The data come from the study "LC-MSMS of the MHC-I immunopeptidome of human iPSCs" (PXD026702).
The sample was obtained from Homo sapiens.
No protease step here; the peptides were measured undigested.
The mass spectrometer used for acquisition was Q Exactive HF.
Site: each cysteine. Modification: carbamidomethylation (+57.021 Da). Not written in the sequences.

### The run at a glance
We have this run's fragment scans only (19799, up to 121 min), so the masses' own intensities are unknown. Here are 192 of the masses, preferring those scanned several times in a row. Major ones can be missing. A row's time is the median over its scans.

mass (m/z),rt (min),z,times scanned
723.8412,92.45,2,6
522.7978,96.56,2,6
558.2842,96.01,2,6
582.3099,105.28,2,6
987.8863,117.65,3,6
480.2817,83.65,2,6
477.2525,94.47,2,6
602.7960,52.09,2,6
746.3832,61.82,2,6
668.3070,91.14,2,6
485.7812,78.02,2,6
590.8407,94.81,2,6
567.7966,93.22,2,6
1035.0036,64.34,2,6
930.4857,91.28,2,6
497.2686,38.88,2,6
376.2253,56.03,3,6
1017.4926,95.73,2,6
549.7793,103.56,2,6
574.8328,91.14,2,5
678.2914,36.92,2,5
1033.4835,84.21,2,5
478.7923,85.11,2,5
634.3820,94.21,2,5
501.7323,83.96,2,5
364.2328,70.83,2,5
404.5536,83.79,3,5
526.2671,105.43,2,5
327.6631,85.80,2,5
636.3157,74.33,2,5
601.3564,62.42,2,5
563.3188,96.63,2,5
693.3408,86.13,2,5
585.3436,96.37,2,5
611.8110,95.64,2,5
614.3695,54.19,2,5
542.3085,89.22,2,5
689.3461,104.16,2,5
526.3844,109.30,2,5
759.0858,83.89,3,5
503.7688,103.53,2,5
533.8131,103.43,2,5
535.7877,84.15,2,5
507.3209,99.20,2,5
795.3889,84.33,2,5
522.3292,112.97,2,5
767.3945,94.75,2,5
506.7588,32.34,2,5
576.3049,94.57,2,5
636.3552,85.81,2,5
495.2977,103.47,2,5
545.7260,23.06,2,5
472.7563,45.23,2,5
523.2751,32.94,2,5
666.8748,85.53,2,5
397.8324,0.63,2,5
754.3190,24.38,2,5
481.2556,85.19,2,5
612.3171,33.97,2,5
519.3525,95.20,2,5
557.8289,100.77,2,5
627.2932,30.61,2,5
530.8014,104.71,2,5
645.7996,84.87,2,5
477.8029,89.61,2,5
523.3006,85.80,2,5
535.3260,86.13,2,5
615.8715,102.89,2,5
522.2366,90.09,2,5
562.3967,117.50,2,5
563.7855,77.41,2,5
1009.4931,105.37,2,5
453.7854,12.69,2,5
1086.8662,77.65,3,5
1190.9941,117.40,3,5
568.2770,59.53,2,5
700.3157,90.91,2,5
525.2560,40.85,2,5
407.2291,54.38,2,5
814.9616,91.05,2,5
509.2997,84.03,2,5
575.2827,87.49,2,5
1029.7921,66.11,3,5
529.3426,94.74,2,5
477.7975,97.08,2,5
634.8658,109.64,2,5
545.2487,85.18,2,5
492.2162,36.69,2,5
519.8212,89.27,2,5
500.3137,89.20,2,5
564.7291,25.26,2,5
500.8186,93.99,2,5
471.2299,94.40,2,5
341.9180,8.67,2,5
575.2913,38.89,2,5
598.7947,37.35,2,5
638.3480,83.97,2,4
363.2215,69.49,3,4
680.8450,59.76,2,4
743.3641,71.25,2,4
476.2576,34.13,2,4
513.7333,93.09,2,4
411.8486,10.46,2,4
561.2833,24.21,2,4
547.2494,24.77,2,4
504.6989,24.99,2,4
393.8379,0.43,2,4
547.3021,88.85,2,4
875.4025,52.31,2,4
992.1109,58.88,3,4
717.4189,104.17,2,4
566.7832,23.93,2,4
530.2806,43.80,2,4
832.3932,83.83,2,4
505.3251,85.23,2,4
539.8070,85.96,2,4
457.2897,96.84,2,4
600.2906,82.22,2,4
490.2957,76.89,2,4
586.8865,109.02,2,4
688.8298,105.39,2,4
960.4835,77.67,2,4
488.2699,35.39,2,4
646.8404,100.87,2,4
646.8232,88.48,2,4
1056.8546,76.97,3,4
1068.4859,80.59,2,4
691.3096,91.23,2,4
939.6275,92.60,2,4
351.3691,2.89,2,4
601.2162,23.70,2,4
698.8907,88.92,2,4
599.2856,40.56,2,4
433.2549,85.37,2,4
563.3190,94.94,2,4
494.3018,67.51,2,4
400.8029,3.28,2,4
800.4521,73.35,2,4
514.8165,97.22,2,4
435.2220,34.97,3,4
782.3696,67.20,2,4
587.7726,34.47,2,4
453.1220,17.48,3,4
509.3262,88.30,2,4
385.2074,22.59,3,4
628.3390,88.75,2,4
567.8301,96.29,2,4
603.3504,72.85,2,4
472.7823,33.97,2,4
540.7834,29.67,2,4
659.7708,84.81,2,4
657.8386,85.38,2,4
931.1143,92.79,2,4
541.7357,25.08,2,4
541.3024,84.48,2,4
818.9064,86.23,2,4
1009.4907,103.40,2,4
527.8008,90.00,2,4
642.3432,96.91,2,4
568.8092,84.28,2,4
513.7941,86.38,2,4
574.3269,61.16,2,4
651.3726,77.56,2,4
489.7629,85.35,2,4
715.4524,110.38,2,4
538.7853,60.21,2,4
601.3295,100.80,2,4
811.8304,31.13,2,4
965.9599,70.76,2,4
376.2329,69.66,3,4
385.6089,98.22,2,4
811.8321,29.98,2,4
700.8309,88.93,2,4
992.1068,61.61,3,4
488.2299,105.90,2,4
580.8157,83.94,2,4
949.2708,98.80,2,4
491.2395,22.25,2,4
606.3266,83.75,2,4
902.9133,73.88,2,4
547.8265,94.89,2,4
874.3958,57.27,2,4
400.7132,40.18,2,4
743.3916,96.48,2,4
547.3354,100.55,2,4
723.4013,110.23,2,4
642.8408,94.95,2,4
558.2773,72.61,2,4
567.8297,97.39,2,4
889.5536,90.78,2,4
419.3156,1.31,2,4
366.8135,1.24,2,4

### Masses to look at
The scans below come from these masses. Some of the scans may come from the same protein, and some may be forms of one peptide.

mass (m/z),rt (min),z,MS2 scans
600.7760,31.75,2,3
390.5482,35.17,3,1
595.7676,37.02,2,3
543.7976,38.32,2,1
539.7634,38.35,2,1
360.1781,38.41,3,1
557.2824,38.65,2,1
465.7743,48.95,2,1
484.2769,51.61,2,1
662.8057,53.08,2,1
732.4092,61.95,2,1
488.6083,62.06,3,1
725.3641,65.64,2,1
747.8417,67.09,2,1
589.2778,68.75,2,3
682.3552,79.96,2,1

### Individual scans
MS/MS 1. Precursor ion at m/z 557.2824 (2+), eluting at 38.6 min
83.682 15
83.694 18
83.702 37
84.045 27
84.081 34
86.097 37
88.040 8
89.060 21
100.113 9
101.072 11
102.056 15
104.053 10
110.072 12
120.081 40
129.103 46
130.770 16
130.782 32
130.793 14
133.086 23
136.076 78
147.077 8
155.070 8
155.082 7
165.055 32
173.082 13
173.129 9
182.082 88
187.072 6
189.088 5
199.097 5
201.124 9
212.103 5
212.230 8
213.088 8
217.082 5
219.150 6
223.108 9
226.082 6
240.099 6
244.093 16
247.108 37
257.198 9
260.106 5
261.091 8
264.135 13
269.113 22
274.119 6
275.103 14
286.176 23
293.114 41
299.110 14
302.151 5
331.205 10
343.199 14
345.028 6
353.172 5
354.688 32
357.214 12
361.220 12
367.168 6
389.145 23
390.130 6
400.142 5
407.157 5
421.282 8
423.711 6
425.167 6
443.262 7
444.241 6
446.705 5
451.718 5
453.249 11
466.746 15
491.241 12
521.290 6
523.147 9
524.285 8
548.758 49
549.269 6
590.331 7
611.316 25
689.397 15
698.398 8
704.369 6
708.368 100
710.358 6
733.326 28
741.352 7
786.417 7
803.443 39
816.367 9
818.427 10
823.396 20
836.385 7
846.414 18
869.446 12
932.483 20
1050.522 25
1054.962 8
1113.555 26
Interpreted peaks: 182.082 is y1 | 425.167 is y3 | 257.198 is b2 | 443.262 is b4 | 590.331 is b5 | 689.397 is b6 | 803.443 is b7 | 932.483 is b8 | 466.746 is b8^2+ | 293.114 is y2-18 | 407.157 is y3-18 | 786.417 is b7-17 | 1113.555 is precursor | 84.045 is imm. E-18 | 84.081 is imm. K-17 | 102.056 is imm. E | 120.081 is imm. F | 136.076 is imm. Y
Ranking: {"KKGEFVNEY": "99%"}
Protein: Histone-lysine N-methyltransferase, H3 lysine-36 specific (NSD1, Q96L73) (or a close relative)

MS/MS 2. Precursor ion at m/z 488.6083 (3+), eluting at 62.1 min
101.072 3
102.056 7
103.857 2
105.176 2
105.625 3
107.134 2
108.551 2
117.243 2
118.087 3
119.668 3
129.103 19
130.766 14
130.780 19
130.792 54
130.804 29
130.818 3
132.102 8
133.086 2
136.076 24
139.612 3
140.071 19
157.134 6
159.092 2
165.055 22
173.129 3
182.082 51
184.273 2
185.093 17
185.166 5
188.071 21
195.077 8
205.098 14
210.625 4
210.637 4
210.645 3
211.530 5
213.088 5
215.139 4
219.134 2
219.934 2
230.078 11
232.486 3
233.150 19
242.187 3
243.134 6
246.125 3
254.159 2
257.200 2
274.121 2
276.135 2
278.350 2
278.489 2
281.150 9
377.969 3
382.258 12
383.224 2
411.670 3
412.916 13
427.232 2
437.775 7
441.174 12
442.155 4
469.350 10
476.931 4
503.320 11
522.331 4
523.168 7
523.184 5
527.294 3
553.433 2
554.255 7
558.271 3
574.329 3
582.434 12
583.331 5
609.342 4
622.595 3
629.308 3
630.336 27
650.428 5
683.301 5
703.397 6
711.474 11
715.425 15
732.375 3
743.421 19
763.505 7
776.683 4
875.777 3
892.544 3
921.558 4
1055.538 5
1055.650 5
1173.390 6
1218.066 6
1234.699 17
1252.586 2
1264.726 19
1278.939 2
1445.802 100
Interpreted peaks: 182.082 is y1 | 281.150 is y2 | 522.331 is y4 | 650.428 is y5 | 763.505 is y6 | 382.258 is y6^2+ | 892.544 is y7 | 503.320 is y8^2+ | 1234.699 is y10 | 437.775 is y7-18^2+ | 609.342 is y10-17^2+ | 213.088 is b2-17 | 441.174 is b4-18 | 442.155 is b4-17 | 554.255 is b5-18 | 683.301 is b6-18 | 583.331 is b10-18^2+ | 1264.726 is b11-18 | 101.072 is a1 | 469.350 is internal KKLV | 102.056 is imm. E | 136.076 is imm. Y
Ranking: {"QTDNLELKKLVY": "99%"}
Protein: AP-2 complex subunit beta (AP2B1, P63010) (or a close relative)

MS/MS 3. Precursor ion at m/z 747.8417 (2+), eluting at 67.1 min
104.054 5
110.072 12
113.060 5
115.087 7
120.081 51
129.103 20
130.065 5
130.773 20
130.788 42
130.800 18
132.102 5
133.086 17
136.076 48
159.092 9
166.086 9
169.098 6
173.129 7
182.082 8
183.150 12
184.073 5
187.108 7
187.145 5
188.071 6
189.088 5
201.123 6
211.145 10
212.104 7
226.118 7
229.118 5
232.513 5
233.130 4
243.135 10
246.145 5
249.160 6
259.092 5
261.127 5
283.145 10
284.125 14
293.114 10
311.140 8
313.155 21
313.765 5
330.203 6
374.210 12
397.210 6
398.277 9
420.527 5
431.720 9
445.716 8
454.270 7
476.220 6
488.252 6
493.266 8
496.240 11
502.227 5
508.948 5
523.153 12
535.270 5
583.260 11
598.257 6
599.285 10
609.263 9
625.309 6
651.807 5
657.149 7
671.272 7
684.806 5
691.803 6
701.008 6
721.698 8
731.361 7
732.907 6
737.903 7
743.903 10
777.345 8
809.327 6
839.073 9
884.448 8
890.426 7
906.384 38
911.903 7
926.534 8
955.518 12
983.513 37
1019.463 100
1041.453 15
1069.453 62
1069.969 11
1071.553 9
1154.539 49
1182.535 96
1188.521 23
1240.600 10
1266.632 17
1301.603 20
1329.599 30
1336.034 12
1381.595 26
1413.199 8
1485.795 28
Interpreted peaks: 166.086 is y1 | 313.155 is y2 | 476.220 is y3 | 1381.595 is y10 | 211.145 is b2 | 374.210 is b3 | 488.252 is b4 | 625.309 is b5 | 890.426 is b7 | 445.716 is b7^2+ | 1019.463 is b8 | 1182.535 is b9 | 1329.599 is b10 | 583.260 is b9-17^2+ | 183.150 is a2 | 1154.539 is a9 | 1301.603 is a10 | 777.345 is internal PYNHQH | 110.072 is imm. H | 120.081 is imm. F | 136.076 is imm. Y
Ranking: {"LPYNHQHEYFF": "99%"}
Protein: Acyl-CoA 6-desaturase (FADS2, O95864)

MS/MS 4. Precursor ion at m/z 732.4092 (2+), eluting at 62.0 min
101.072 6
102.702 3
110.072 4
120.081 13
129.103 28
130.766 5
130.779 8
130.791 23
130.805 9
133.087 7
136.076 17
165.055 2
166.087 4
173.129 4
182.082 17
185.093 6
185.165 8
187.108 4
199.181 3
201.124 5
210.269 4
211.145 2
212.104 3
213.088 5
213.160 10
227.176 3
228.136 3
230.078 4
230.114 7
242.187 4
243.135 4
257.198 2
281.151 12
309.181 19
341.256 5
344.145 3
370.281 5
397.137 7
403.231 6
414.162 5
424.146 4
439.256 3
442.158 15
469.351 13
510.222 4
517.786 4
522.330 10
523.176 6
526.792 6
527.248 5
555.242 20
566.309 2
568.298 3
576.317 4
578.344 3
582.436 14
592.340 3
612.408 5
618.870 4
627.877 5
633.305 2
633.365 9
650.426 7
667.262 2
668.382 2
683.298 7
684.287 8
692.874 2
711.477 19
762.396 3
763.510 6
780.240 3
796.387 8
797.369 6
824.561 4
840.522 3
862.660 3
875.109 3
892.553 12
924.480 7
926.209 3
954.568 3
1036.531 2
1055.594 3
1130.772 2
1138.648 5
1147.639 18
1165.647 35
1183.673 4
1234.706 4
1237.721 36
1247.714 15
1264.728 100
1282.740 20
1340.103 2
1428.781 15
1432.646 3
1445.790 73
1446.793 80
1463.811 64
The same neutral mass as scan 2, at another charge and at about the same time. Recurring here: scan 2's y1, y2, y4, y5, y6, y7 and y10.
Interpreted peaks: 182.082 is y1 | 281.151 is y2 | 522.330 is y4 | 650.426 is y5 | 763.510 is y6 | 892.553 is y7 | 1234.706 is y10 | 668.382 is y11^2+ | 230.114 is b2 | 1183.673 is b10 | 592.340 is b10^2+ | 1282.740 is b11 | 212.104 is b2-18 | 213.088 is b2-17 | 442.158 is b4-17 | 555.242 is b5-17 | 683.298 is b6-18 | 684.287 is b6-17 | 796.387 is b7-18 | 797.369 is b7-17 | 924.480 is b8-18 | 526.792 is b9-18^2+ | 1264.728 is b11-18 | 633.365 is b11-17^2+ | 101.072 is a1 | 1463.811 is precursor | 341.256 is internal KLV | 370.281 is internal LKK | 469.351 is internal KKLV | 136.076 is imm. Y
Ranking: {"QTDNLELKKLVY": "99%"}
Protein: AP-2 complex subunit beta (AP2B1, P63010) (or a close relative)

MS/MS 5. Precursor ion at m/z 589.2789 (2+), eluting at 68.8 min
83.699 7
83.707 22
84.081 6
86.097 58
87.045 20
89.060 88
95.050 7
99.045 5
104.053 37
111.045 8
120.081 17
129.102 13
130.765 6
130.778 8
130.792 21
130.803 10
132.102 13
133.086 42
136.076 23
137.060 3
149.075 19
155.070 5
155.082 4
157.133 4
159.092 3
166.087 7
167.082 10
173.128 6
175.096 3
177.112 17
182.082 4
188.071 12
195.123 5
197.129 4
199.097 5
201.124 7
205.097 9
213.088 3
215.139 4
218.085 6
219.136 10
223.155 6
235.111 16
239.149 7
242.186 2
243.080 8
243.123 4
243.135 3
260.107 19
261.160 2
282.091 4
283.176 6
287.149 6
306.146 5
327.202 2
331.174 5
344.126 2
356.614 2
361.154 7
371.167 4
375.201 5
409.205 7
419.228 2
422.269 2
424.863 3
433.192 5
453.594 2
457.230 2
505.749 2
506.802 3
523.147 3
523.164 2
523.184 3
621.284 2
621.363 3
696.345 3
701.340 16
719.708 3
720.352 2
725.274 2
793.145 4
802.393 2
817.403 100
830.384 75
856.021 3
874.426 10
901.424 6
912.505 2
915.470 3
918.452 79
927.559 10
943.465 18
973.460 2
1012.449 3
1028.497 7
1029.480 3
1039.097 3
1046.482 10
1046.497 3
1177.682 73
Interpreted peaks: 205.097 is y1 | 621.284 is y4 | 720.352 is y5 | 817.403 is y6 | 409.205 is y6^2+ | 918.452 is y7 | 260.107 is b2 | 361.154 is b3 | 973.460 is b8 | 901.424 is y7-17 | 1028.497 is y8-18 | 1029.480 is y8-17 | 243.080 is b2-17 | 344.126 is b3-17 | 696.345 is b6-17 | 104.053 is imm. M | 159.092 is imm. W
Ranking: {"MQTPVRMEW": "99%"}
Protein: General transcription factor 3C polypeptide 4 (GTF3C4, Q9UKN8)

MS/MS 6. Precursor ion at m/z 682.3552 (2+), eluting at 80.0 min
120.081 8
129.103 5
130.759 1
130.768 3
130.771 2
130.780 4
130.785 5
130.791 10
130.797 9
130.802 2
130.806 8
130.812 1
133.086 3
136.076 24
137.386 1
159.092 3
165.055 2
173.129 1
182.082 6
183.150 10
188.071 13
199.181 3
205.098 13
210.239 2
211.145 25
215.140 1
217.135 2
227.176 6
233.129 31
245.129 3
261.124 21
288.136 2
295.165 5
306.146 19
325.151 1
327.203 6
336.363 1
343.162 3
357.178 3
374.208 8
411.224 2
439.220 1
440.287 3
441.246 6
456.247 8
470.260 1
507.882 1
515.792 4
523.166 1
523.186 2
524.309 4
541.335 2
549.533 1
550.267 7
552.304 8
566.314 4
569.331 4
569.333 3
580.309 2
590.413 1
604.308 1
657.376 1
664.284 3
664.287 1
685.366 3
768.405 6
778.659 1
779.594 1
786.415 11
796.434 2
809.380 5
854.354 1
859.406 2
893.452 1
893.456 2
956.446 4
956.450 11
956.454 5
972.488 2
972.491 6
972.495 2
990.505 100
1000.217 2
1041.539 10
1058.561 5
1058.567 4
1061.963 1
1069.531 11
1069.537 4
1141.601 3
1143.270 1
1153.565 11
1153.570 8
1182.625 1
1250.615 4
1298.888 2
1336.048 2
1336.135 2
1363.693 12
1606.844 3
Interpreted peaks: 205.098 is y1 | 306.146 is y2 | 550.267 is y4 | 893.452 is y7 | 990.505 is y8 | 1153.570 is y9 | 1250.615 is y10 | 211.145 is b2 | 374.208 is b3 | 1058.567 is b9 | 580.309 is b10^2+ | 288.136 is y2-18 | 972.495 is y8-18 | 796.434 is b7-18 | 1041.539 is b9-17 | 1141.601 is b10-18 | 183.150 is a2 | 217.135 is internal PF-28 | 233.129 is internal PY-28 | 245.129 is internal PF | 261.124 is internal PY | 327.203 is internal PTK | 441.246 is internal PTKN | 685.366 is internal PTKNPF | 120.081 is imm. F | 136.076 is imm. Y | 159.092 is imm. W
Ranking: {"IPYPTKNPFTW": "99%"}
Protein: Very-long-chain enoyl-CoA reductase (TECR, Q9NZ01)

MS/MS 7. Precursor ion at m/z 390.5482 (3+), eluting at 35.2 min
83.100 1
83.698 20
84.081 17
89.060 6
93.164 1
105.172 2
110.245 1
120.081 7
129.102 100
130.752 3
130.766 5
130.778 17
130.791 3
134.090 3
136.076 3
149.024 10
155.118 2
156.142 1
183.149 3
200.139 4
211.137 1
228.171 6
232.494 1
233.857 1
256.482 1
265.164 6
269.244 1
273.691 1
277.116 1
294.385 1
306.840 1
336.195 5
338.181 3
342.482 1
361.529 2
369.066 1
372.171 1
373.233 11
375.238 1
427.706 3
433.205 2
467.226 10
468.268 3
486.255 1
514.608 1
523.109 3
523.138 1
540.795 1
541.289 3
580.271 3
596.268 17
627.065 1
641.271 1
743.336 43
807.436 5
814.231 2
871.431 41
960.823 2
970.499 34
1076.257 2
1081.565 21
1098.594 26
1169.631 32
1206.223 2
Interpreted peaks: 338.181 is y2 | 467.226 is y3 | 596.268 is y4 | 743.336 is y5 | 372.171 is y5^2+ | 871.431 is y6 | 970.499 is y7 | 1098.594 is y8 | 200.139 is b2 | 427.706 is y6-17^2+ | 1081.565 is y8-17 | 540.795 is y8-18^2+ | 541.289 is y8-17^2+ | 1169.631 is precursor | 228.171 is internal KV | 277.116 is internal FE | 375.238 is internal VKF | 84.081 is imm. K-17 | 120.081 is imm. F | 136.076 is imm. Y
Ranking: {"AKVKFEERY": "99%"}
Protein: Large ribosomal subunit protein eL27 (RPL27, P61353)

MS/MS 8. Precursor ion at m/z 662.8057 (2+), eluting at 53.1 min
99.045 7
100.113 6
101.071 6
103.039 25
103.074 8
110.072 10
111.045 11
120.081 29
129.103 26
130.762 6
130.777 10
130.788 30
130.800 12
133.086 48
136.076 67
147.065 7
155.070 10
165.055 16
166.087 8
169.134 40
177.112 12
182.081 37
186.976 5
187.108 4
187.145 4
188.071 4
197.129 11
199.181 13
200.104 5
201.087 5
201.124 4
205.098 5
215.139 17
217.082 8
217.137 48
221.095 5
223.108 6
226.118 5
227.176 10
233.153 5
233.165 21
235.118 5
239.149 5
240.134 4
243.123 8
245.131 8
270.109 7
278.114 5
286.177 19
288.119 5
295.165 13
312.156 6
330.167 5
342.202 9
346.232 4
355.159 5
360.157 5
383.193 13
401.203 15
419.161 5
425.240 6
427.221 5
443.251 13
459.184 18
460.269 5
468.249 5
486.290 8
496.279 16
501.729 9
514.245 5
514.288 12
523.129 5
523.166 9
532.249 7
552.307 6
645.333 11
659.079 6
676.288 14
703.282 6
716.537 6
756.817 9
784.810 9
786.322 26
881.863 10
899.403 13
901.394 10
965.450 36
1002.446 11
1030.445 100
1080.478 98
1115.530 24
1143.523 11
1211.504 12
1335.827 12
Interpreted peaks: 182.081 is y1 | 295.165 is y2 | 965.450 is y7 | 1080.478 is y8 | 1211.504 is y9 | 245.131 is b2 | 360.157 is b3 | 676.288 is b5 | 901.394 is b7 | 1030.445 is b8 | 1143.523 is b9 | 217.137 is a2 | 1002.446 is a8 | 1115.530 is a9 | 355.159 is internal PQE | 101.071 is imm. Q | 136.076 is imm. Y
Ranking: {"LMDCRPQELY": "99%"}
Protein: Dual specificity protein phosphatase 6 (DUSP6, Q16828)

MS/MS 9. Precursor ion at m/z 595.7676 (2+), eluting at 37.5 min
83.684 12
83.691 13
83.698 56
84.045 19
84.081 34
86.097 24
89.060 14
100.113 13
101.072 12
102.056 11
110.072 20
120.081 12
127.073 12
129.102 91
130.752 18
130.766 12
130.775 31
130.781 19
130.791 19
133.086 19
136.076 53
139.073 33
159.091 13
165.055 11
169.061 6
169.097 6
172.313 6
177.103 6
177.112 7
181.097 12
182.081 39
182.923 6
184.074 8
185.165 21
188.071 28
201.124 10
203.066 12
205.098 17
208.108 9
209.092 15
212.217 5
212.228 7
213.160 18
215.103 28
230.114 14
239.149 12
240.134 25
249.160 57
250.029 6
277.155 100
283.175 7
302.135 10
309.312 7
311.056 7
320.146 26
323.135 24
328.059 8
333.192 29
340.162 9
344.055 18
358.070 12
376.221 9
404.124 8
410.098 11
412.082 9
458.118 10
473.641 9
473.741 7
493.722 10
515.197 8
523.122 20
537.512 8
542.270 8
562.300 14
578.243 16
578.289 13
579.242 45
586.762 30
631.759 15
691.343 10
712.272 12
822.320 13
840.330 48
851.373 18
Interpreted peaks: 205.098 is y1 | 333.192 is y2 | 562.300 is y4 | 691.343 is y5 | 851.373 is y6 | 340.162 is b3 | 493.722 is b8^2+ | 208.108 is b2-18 | 209.092 is b2-17 | 323.135 is b3-17 | 712.272 is b6-18 | 840.330 is b7-18 | 101.072 is a1 | 586.762 is precursor-18^2+ | 84.045 is imm. E-18 | 84.081 is imm. K-17 | 102.056 is imm. E | 159.091 is imm. W
Ranking: {"QPNCETQKW": "99%"}
Protein: Histone-lysine N-methyltransferase, H3 lysine-36 specific (NSD1, Q96L73)

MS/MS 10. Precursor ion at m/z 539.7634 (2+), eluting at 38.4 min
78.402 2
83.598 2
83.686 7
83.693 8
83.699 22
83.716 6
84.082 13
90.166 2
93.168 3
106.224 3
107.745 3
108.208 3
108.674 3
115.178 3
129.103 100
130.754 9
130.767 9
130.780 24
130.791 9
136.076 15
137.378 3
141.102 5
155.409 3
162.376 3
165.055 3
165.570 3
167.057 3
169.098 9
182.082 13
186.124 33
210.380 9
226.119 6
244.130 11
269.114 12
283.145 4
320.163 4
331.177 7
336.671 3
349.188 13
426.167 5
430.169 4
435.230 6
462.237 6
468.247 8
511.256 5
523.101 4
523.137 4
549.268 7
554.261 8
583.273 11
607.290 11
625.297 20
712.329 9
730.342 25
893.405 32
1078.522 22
Interpreted peaks: 182.082 is y1 | 269.114 is y2 | 468.247 is y4 | 583.273 is y5 | 730.342 is y6 | 893.405 is y7 | 511.256 is y8^2+ | 186.124 is b2 | 349.188 is b3 | 712.329 is y6-18 | 169.098 is b2-17 | 331.177 is b3-18 | 1078.522 is precursor | 426.167 is internal YFD | 462.237 is internal FDKA | 554.261 is internal KYFD | 84.082 is imm. K-17 | 136.076 is imm. Y
Ranking: {"GKYFDKASY": "99%"}
Protein: Transketolase (TKT, P29401)

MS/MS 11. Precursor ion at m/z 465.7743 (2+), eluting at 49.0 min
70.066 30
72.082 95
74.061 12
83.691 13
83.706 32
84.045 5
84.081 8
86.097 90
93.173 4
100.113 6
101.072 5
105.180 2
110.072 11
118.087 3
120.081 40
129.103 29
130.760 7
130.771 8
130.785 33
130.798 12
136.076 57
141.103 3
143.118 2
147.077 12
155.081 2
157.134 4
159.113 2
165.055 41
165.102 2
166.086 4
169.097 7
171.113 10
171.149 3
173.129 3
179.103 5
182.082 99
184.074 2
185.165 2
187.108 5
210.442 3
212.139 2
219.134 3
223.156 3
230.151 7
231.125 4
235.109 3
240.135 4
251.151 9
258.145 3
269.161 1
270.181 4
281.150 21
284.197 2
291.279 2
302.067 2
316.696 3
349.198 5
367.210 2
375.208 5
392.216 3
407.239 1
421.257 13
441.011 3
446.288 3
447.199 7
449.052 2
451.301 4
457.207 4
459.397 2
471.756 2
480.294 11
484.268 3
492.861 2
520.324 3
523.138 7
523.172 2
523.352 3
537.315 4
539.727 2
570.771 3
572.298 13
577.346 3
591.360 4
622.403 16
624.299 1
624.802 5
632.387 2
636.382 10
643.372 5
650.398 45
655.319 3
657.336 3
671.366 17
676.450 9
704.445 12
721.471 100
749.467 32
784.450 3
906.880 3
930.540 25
Interpreted peaks: 182.082 is y1 | 281.150 is y2 | 230.151 is b2 | 367.210 is b3 | 480.294 is b4 | 537.315 is b5 | 269.161 is b5^2+ | 650.398 is b6 | 749.467 is b7 | 212.139 is b2-18 | 349.198 is b3-18 | 632.387 is b6-18 | 316.696 is b6-18^2+ | 74.061 is a1 | 622.403 is a6 | 721.471 is a7 | 930.540 is precursor | 143.118 is internal IG-28 | 171.113 is internal IG | 223.156 is internal HI-28 | 251.151 is internal HI | 270.181 is internal GLV | 284.197 is internal IGL | 421.257 is internal HIGL | 72.082 is imm. V | 84.081 is imm. K-17 | 86.097 is imm. L/I | 110.072 is imm. H | 136.076 is imm. Y
Ranking: {"TKHIGLVY": "98%"}
Protein: Proteasome subunit alpha type-2 (PSMA2, P25787)

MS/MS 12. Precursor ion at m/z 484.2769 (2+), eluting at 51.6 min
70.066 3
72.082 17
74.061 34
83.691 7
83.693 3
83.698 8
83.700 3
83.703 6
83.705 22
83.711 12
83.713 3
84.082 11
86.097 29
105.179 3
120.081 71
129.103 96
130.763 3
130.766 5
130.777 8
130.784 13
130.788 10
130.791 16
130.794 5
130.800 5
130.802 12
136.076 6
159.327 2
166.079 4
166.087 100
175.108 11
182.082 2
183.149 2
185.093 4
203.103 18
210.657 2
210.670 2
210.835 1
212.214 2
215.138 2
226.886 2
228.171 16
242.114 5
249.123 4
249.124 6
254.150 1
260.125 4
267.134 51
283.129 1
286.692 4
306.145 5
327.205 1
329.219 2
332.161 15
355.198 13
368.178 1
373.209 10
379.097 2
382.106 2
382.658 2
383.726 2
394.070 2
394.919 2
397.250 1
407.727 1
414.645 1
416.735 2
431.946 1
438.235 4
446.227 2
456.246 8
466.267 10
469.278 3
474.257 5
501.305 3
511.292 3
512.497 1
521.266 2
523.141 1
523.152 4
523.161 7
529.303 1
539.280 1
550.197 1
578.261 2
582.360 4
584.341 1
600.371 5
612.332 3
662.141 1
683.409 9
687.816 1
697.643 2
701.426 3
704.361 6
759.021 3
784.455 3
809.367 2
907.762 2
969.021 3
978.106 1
Interpreted peaks: 166.087 is y1 | 267.134 is y2 | 368.178 is y3 | 228.171 is b2 | 329.219 is b3 | 600.371 is b6 | 701.426 is b7 | 249.123 is y2-18 | 469.278 is b5-18 | 582.360 is b6-18 | 683.409 is b7-18 | 784.455 is b8-18 | 242.114 is internal TGT-18 | 260.125 is internal TGT | 373.209 is internal TGTI | 72.082 is imm. V | 74.061 is imm. T | 84.082 is imm. K-17 | 86.097 is imm. L/I | 120.081 is imm. F
Ranking: {"VKTGTITTF": "99%"}
Protein: Elongation factor 2 (EEF2, P13639)

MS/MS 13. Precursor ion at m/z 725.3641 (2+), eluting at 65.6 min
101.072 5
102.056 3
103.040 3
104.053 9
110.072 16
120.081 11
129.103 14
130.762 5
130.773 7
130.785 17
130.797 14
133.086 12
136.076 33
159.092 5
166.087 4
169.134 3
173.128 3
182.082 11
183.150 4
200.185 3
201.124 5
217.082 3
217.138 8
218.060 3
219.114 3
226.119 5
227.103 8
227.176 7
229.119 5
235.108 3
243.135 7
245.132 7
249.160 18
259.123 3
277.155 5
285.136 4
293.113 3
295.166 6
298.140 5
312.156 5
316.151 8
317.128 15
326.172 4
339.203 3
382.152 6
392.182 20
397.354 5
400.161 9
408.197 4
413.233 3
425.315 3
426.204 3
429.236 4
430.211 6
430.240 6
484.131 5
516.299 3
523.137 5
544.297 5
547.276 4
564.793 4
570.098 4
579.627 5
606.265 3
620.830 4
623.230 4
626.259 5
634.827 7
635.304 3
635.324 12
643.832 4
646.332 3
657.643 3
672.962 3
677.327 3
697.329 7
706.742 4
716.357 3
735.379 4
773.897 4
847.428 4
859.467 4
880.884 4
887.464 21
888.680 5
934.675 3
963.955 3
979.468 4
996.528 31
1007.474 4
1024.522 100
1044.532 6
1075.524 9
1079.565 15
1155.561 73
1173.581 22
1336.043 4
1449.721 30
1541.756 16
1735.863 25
Interpreted peaks: 182.082 is y1 | 295.166 is y2 | 426.204 is y3 | 1044.532 is y8 | 1173.581 is y9 | 643.832 is y10^2+ | 277.155 is b2 | 677.327 is b5 | 887.464 is b7 | 1024.522 is b8 | 1155.561 is b9 | 634.827 is b10^2+ | 408.197 is y3-18 | 635.324 is y10-17^2+ | 249.160 is a2 | 859.467 is a7 | 996.528 is a8 | 716.357 is precursor-18^2+ | 1449.721 is precursor | 102.056 is imm. E | 104.053 is imm. M | 110.072 is imm. H | 136.076 is imm. Y
Ranking: {"YIEDRPLHMLY": "99%"}
Protein: Lysyl oxidase homolog 3 (LOXL3, P58215)

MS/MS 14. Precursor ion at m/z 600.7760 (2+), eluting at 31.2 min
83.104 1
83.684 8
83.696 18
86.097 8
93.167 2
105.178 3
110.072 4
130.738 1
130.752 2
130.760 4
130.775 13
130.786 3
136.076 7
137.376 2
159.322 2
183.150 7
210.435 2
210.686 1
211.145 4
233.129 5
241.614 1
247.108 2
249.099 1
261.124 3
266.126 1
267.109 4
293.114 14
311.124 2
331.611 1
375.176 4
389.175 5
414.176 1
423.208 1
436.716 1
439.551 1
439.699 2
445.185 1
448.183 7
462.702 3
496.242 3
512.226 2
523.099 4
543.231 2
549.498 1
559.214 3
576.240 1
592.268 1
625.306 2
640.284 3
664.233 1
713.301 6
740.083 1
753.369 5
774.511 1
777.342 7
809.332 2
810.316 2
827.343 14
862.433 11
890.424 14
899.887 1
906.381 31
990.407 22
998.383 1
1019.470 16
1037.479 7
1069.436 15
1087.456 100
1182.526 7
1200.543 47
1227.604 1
Compared with scan 3, this peptide measures about 294.13 Da lighter. Recurring here: that scan's b2, b5, b7 and b8. Moved by the same mass: that scan's y10 to 1087.456 (y8 here).
Interpreted peaks: 311.124 is y2 | 448.183 is y3 | 576.240 is y4 | 713.301 is y5 | 827.343 is y6 | 414.176 is y6^2+ | 990.407 is y7 | 1087.456 is y8 | 211.145 is b2 | 625.306 is b5 | 753.369 is b6 | 890.424 is b7 | 1019.470 is b8 | 293.114 is y2-18 | 559.214 is y4-17 | 809.332 is y6-18 | 810.316 is y6-17 | 436.716 is b7-18^2+ | 183.150 is a2 | 862.433 is a7 | 592.268 is precursor-17^2+ | 1200.543 is precursor | 233.129 is internal PY-28 | 249.099 is internal HE-18 | 261.124 is internal PY | 266.126 is internal HQ | 267.109 is internal HE | 512.226 is internal PYNH | 543.231 is internal YNHQ | 640.284 is internal PYNHQ | 777.342 is internal PYNHQH | 86.097 is imm. L/I | 110.072 is imm. H | 136.076 is imm. Y
Ranking: {"LPYNHQHEY": "99%"}
Protein: Acyl-CoA 6-desaturase (FADS2, O95864)

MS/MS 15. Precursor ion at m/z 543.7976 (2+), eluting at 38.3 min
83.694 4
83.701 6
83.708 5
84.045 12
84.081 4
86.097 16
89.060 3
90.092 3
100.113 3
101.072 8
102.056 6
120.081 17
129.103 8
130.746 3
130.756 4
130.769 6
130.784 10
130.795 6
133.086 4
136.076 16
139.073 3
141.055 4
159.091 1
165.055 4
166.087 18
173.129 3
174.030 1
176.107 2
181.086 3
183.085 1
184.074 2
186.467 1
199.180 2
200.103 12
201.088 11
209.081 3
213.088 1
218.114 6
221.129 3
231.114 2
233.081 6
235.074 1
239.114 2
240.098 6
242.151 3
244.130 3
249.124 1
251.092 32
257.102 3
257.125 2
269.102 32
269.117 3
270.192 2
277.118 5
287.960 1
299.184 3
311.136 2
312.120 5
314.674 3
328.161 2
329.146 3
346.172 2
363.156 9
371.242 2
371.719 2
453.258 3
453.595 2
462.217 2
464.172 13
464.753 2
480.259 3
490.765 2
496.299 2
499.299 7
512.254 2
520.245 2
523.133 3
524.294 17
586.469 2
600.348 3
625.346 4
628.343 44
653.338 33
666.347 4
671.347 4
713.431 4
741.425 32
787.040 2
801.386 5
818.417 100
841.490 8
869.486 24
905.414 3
Interpreted peaks: 218.114 is y2 | 346.172 is y3 | 270.192 is b2 | 371.242 is b3 | 499.299 is b4 | 628.343 is b5 | 314.674 is b5^2+ | 741.425 is b6 | 869.486 is b7 | 200.103 is y2-18 | 201.088 is y2-17 | 328.161 is y3-18 | 329.146 is y3-17 | 490.765 is b8-17^2+ | 600.348 is a5 | 713.431 is a6 | 841.490 is a7 | 84.045 is imm. E-18 | 86.097 is imm. L/I | 101.072 is imm. Q | 102.056 is imm. E
Ranking: {"RLTQELQQA": "99%"}
Protein: Centromere protein F (CENPF, P49454)

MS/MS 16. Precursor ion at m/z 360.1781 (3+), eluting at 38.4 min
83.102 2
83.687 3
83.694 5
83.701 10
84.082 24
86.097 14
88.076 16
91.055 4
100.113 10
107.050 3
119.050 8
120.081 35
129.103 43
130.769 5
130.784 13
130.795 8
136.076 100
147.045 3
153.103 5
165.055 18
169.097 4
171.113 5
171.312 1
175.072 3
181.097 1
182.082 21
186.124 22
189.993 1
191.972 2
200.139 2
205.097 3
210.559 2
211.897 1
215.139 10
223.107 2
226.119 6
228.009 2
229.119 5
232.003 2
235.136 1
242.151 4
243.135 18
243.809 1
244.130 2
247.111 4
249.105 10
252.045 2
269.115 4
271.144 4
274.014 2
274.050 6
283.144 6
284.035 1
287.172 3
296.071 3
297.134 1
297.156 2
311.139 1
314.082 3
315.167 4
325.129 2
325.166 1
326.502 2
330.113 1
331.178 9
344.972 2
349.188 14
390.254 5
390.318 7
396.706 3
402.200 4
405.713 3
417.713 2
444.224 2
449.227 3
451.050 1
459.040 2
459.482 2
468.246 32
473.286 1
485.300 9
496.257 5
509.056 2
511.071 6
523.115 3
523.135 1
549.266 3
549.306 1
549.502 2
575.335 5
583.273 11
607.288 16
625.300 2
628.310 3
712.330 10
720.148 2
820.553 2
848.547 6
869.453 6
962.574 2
Same neutral mass as scan 10, at another charge and at about the same time. Recurring here: scan 10's b2, b3, y1, y2, y4 and y5.
Interpreted peaks: 182.082 is y1 | 269.115 is y2 | 468.246 is y4 | 583.273 is y5 | 186.124 is b2 | 349.188 is b3 | 496.257 is b4 | 405.713 is b7^2+ | 449.227 is b8^2+ | 712.330 is y6-18 | 169.097 is b2-17 | 331.178 is b3-18 | 396.706 is b7-18^2+ | 287.172 is internal KAS | 315.167 is internal DKA | 402.200 is internal DKAS | 84.082 is imm. K-17 | 120.081 is imm. F | 136.076 is imm. Y
Ranking: {"GKYFDKASY": "99%"}
Protein: Transketolase (TKT, P29401)

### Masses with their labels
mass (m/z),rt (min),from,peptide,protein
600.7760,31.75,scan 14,LPYNHQHEY,FADS2
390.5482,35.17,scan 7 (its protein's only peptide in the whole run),AKVKFEERY,RPL27 (rests on one peptide)
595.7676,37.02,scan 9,QPNCETQKW,NSD1
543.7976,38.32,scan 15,RLTQELQQA,CENPF
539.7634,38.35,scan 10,GKYFDKASY,TKT
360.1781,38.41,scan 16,GKYFDKASY,TKT
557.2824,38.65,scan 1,KKGEFVNEY,NSD1 (or a close relative)
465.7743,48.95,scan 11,TKHIGLVY,PSMA2
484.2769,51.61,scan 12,VKTGTITTF,EEF2
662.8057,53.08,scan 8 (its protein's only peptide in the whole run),LMDCRPQELY,DUSP6 (rests on one peptide)
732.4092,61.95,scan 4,QTDNLELKKLVY,AP2B1 (or a close relative)
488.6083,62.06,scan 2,QTDNLELKKLVY,AP2B1 (or a close relative)
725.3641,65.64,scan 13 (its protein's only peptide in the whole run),YIEDRPLHMLY,LOXL3 (rests on one peptide)
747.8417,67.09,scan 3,LPYNHQHEYFF,FADS2
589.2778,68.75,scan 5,MQTPVRMEW,GTF3C4
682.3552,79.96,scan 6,IPYPTKNPFTW,TECR

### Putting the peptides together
- Scans 1 and 9: 2 peptides of Histone-lysine N-methyltransferase, H3 lysine-36 specific (NSD1, Q96L73). These scans cover residues 1963-1971 and 2024-2032 of its 2696 residues. 1 of the peptides could also come from a close relative.
- Scans 3 and 14: 2 peptides of Acyl-CoA 6-desaturase (FADS2, O95864). These scans cover residues 257-267 of its 444 residues.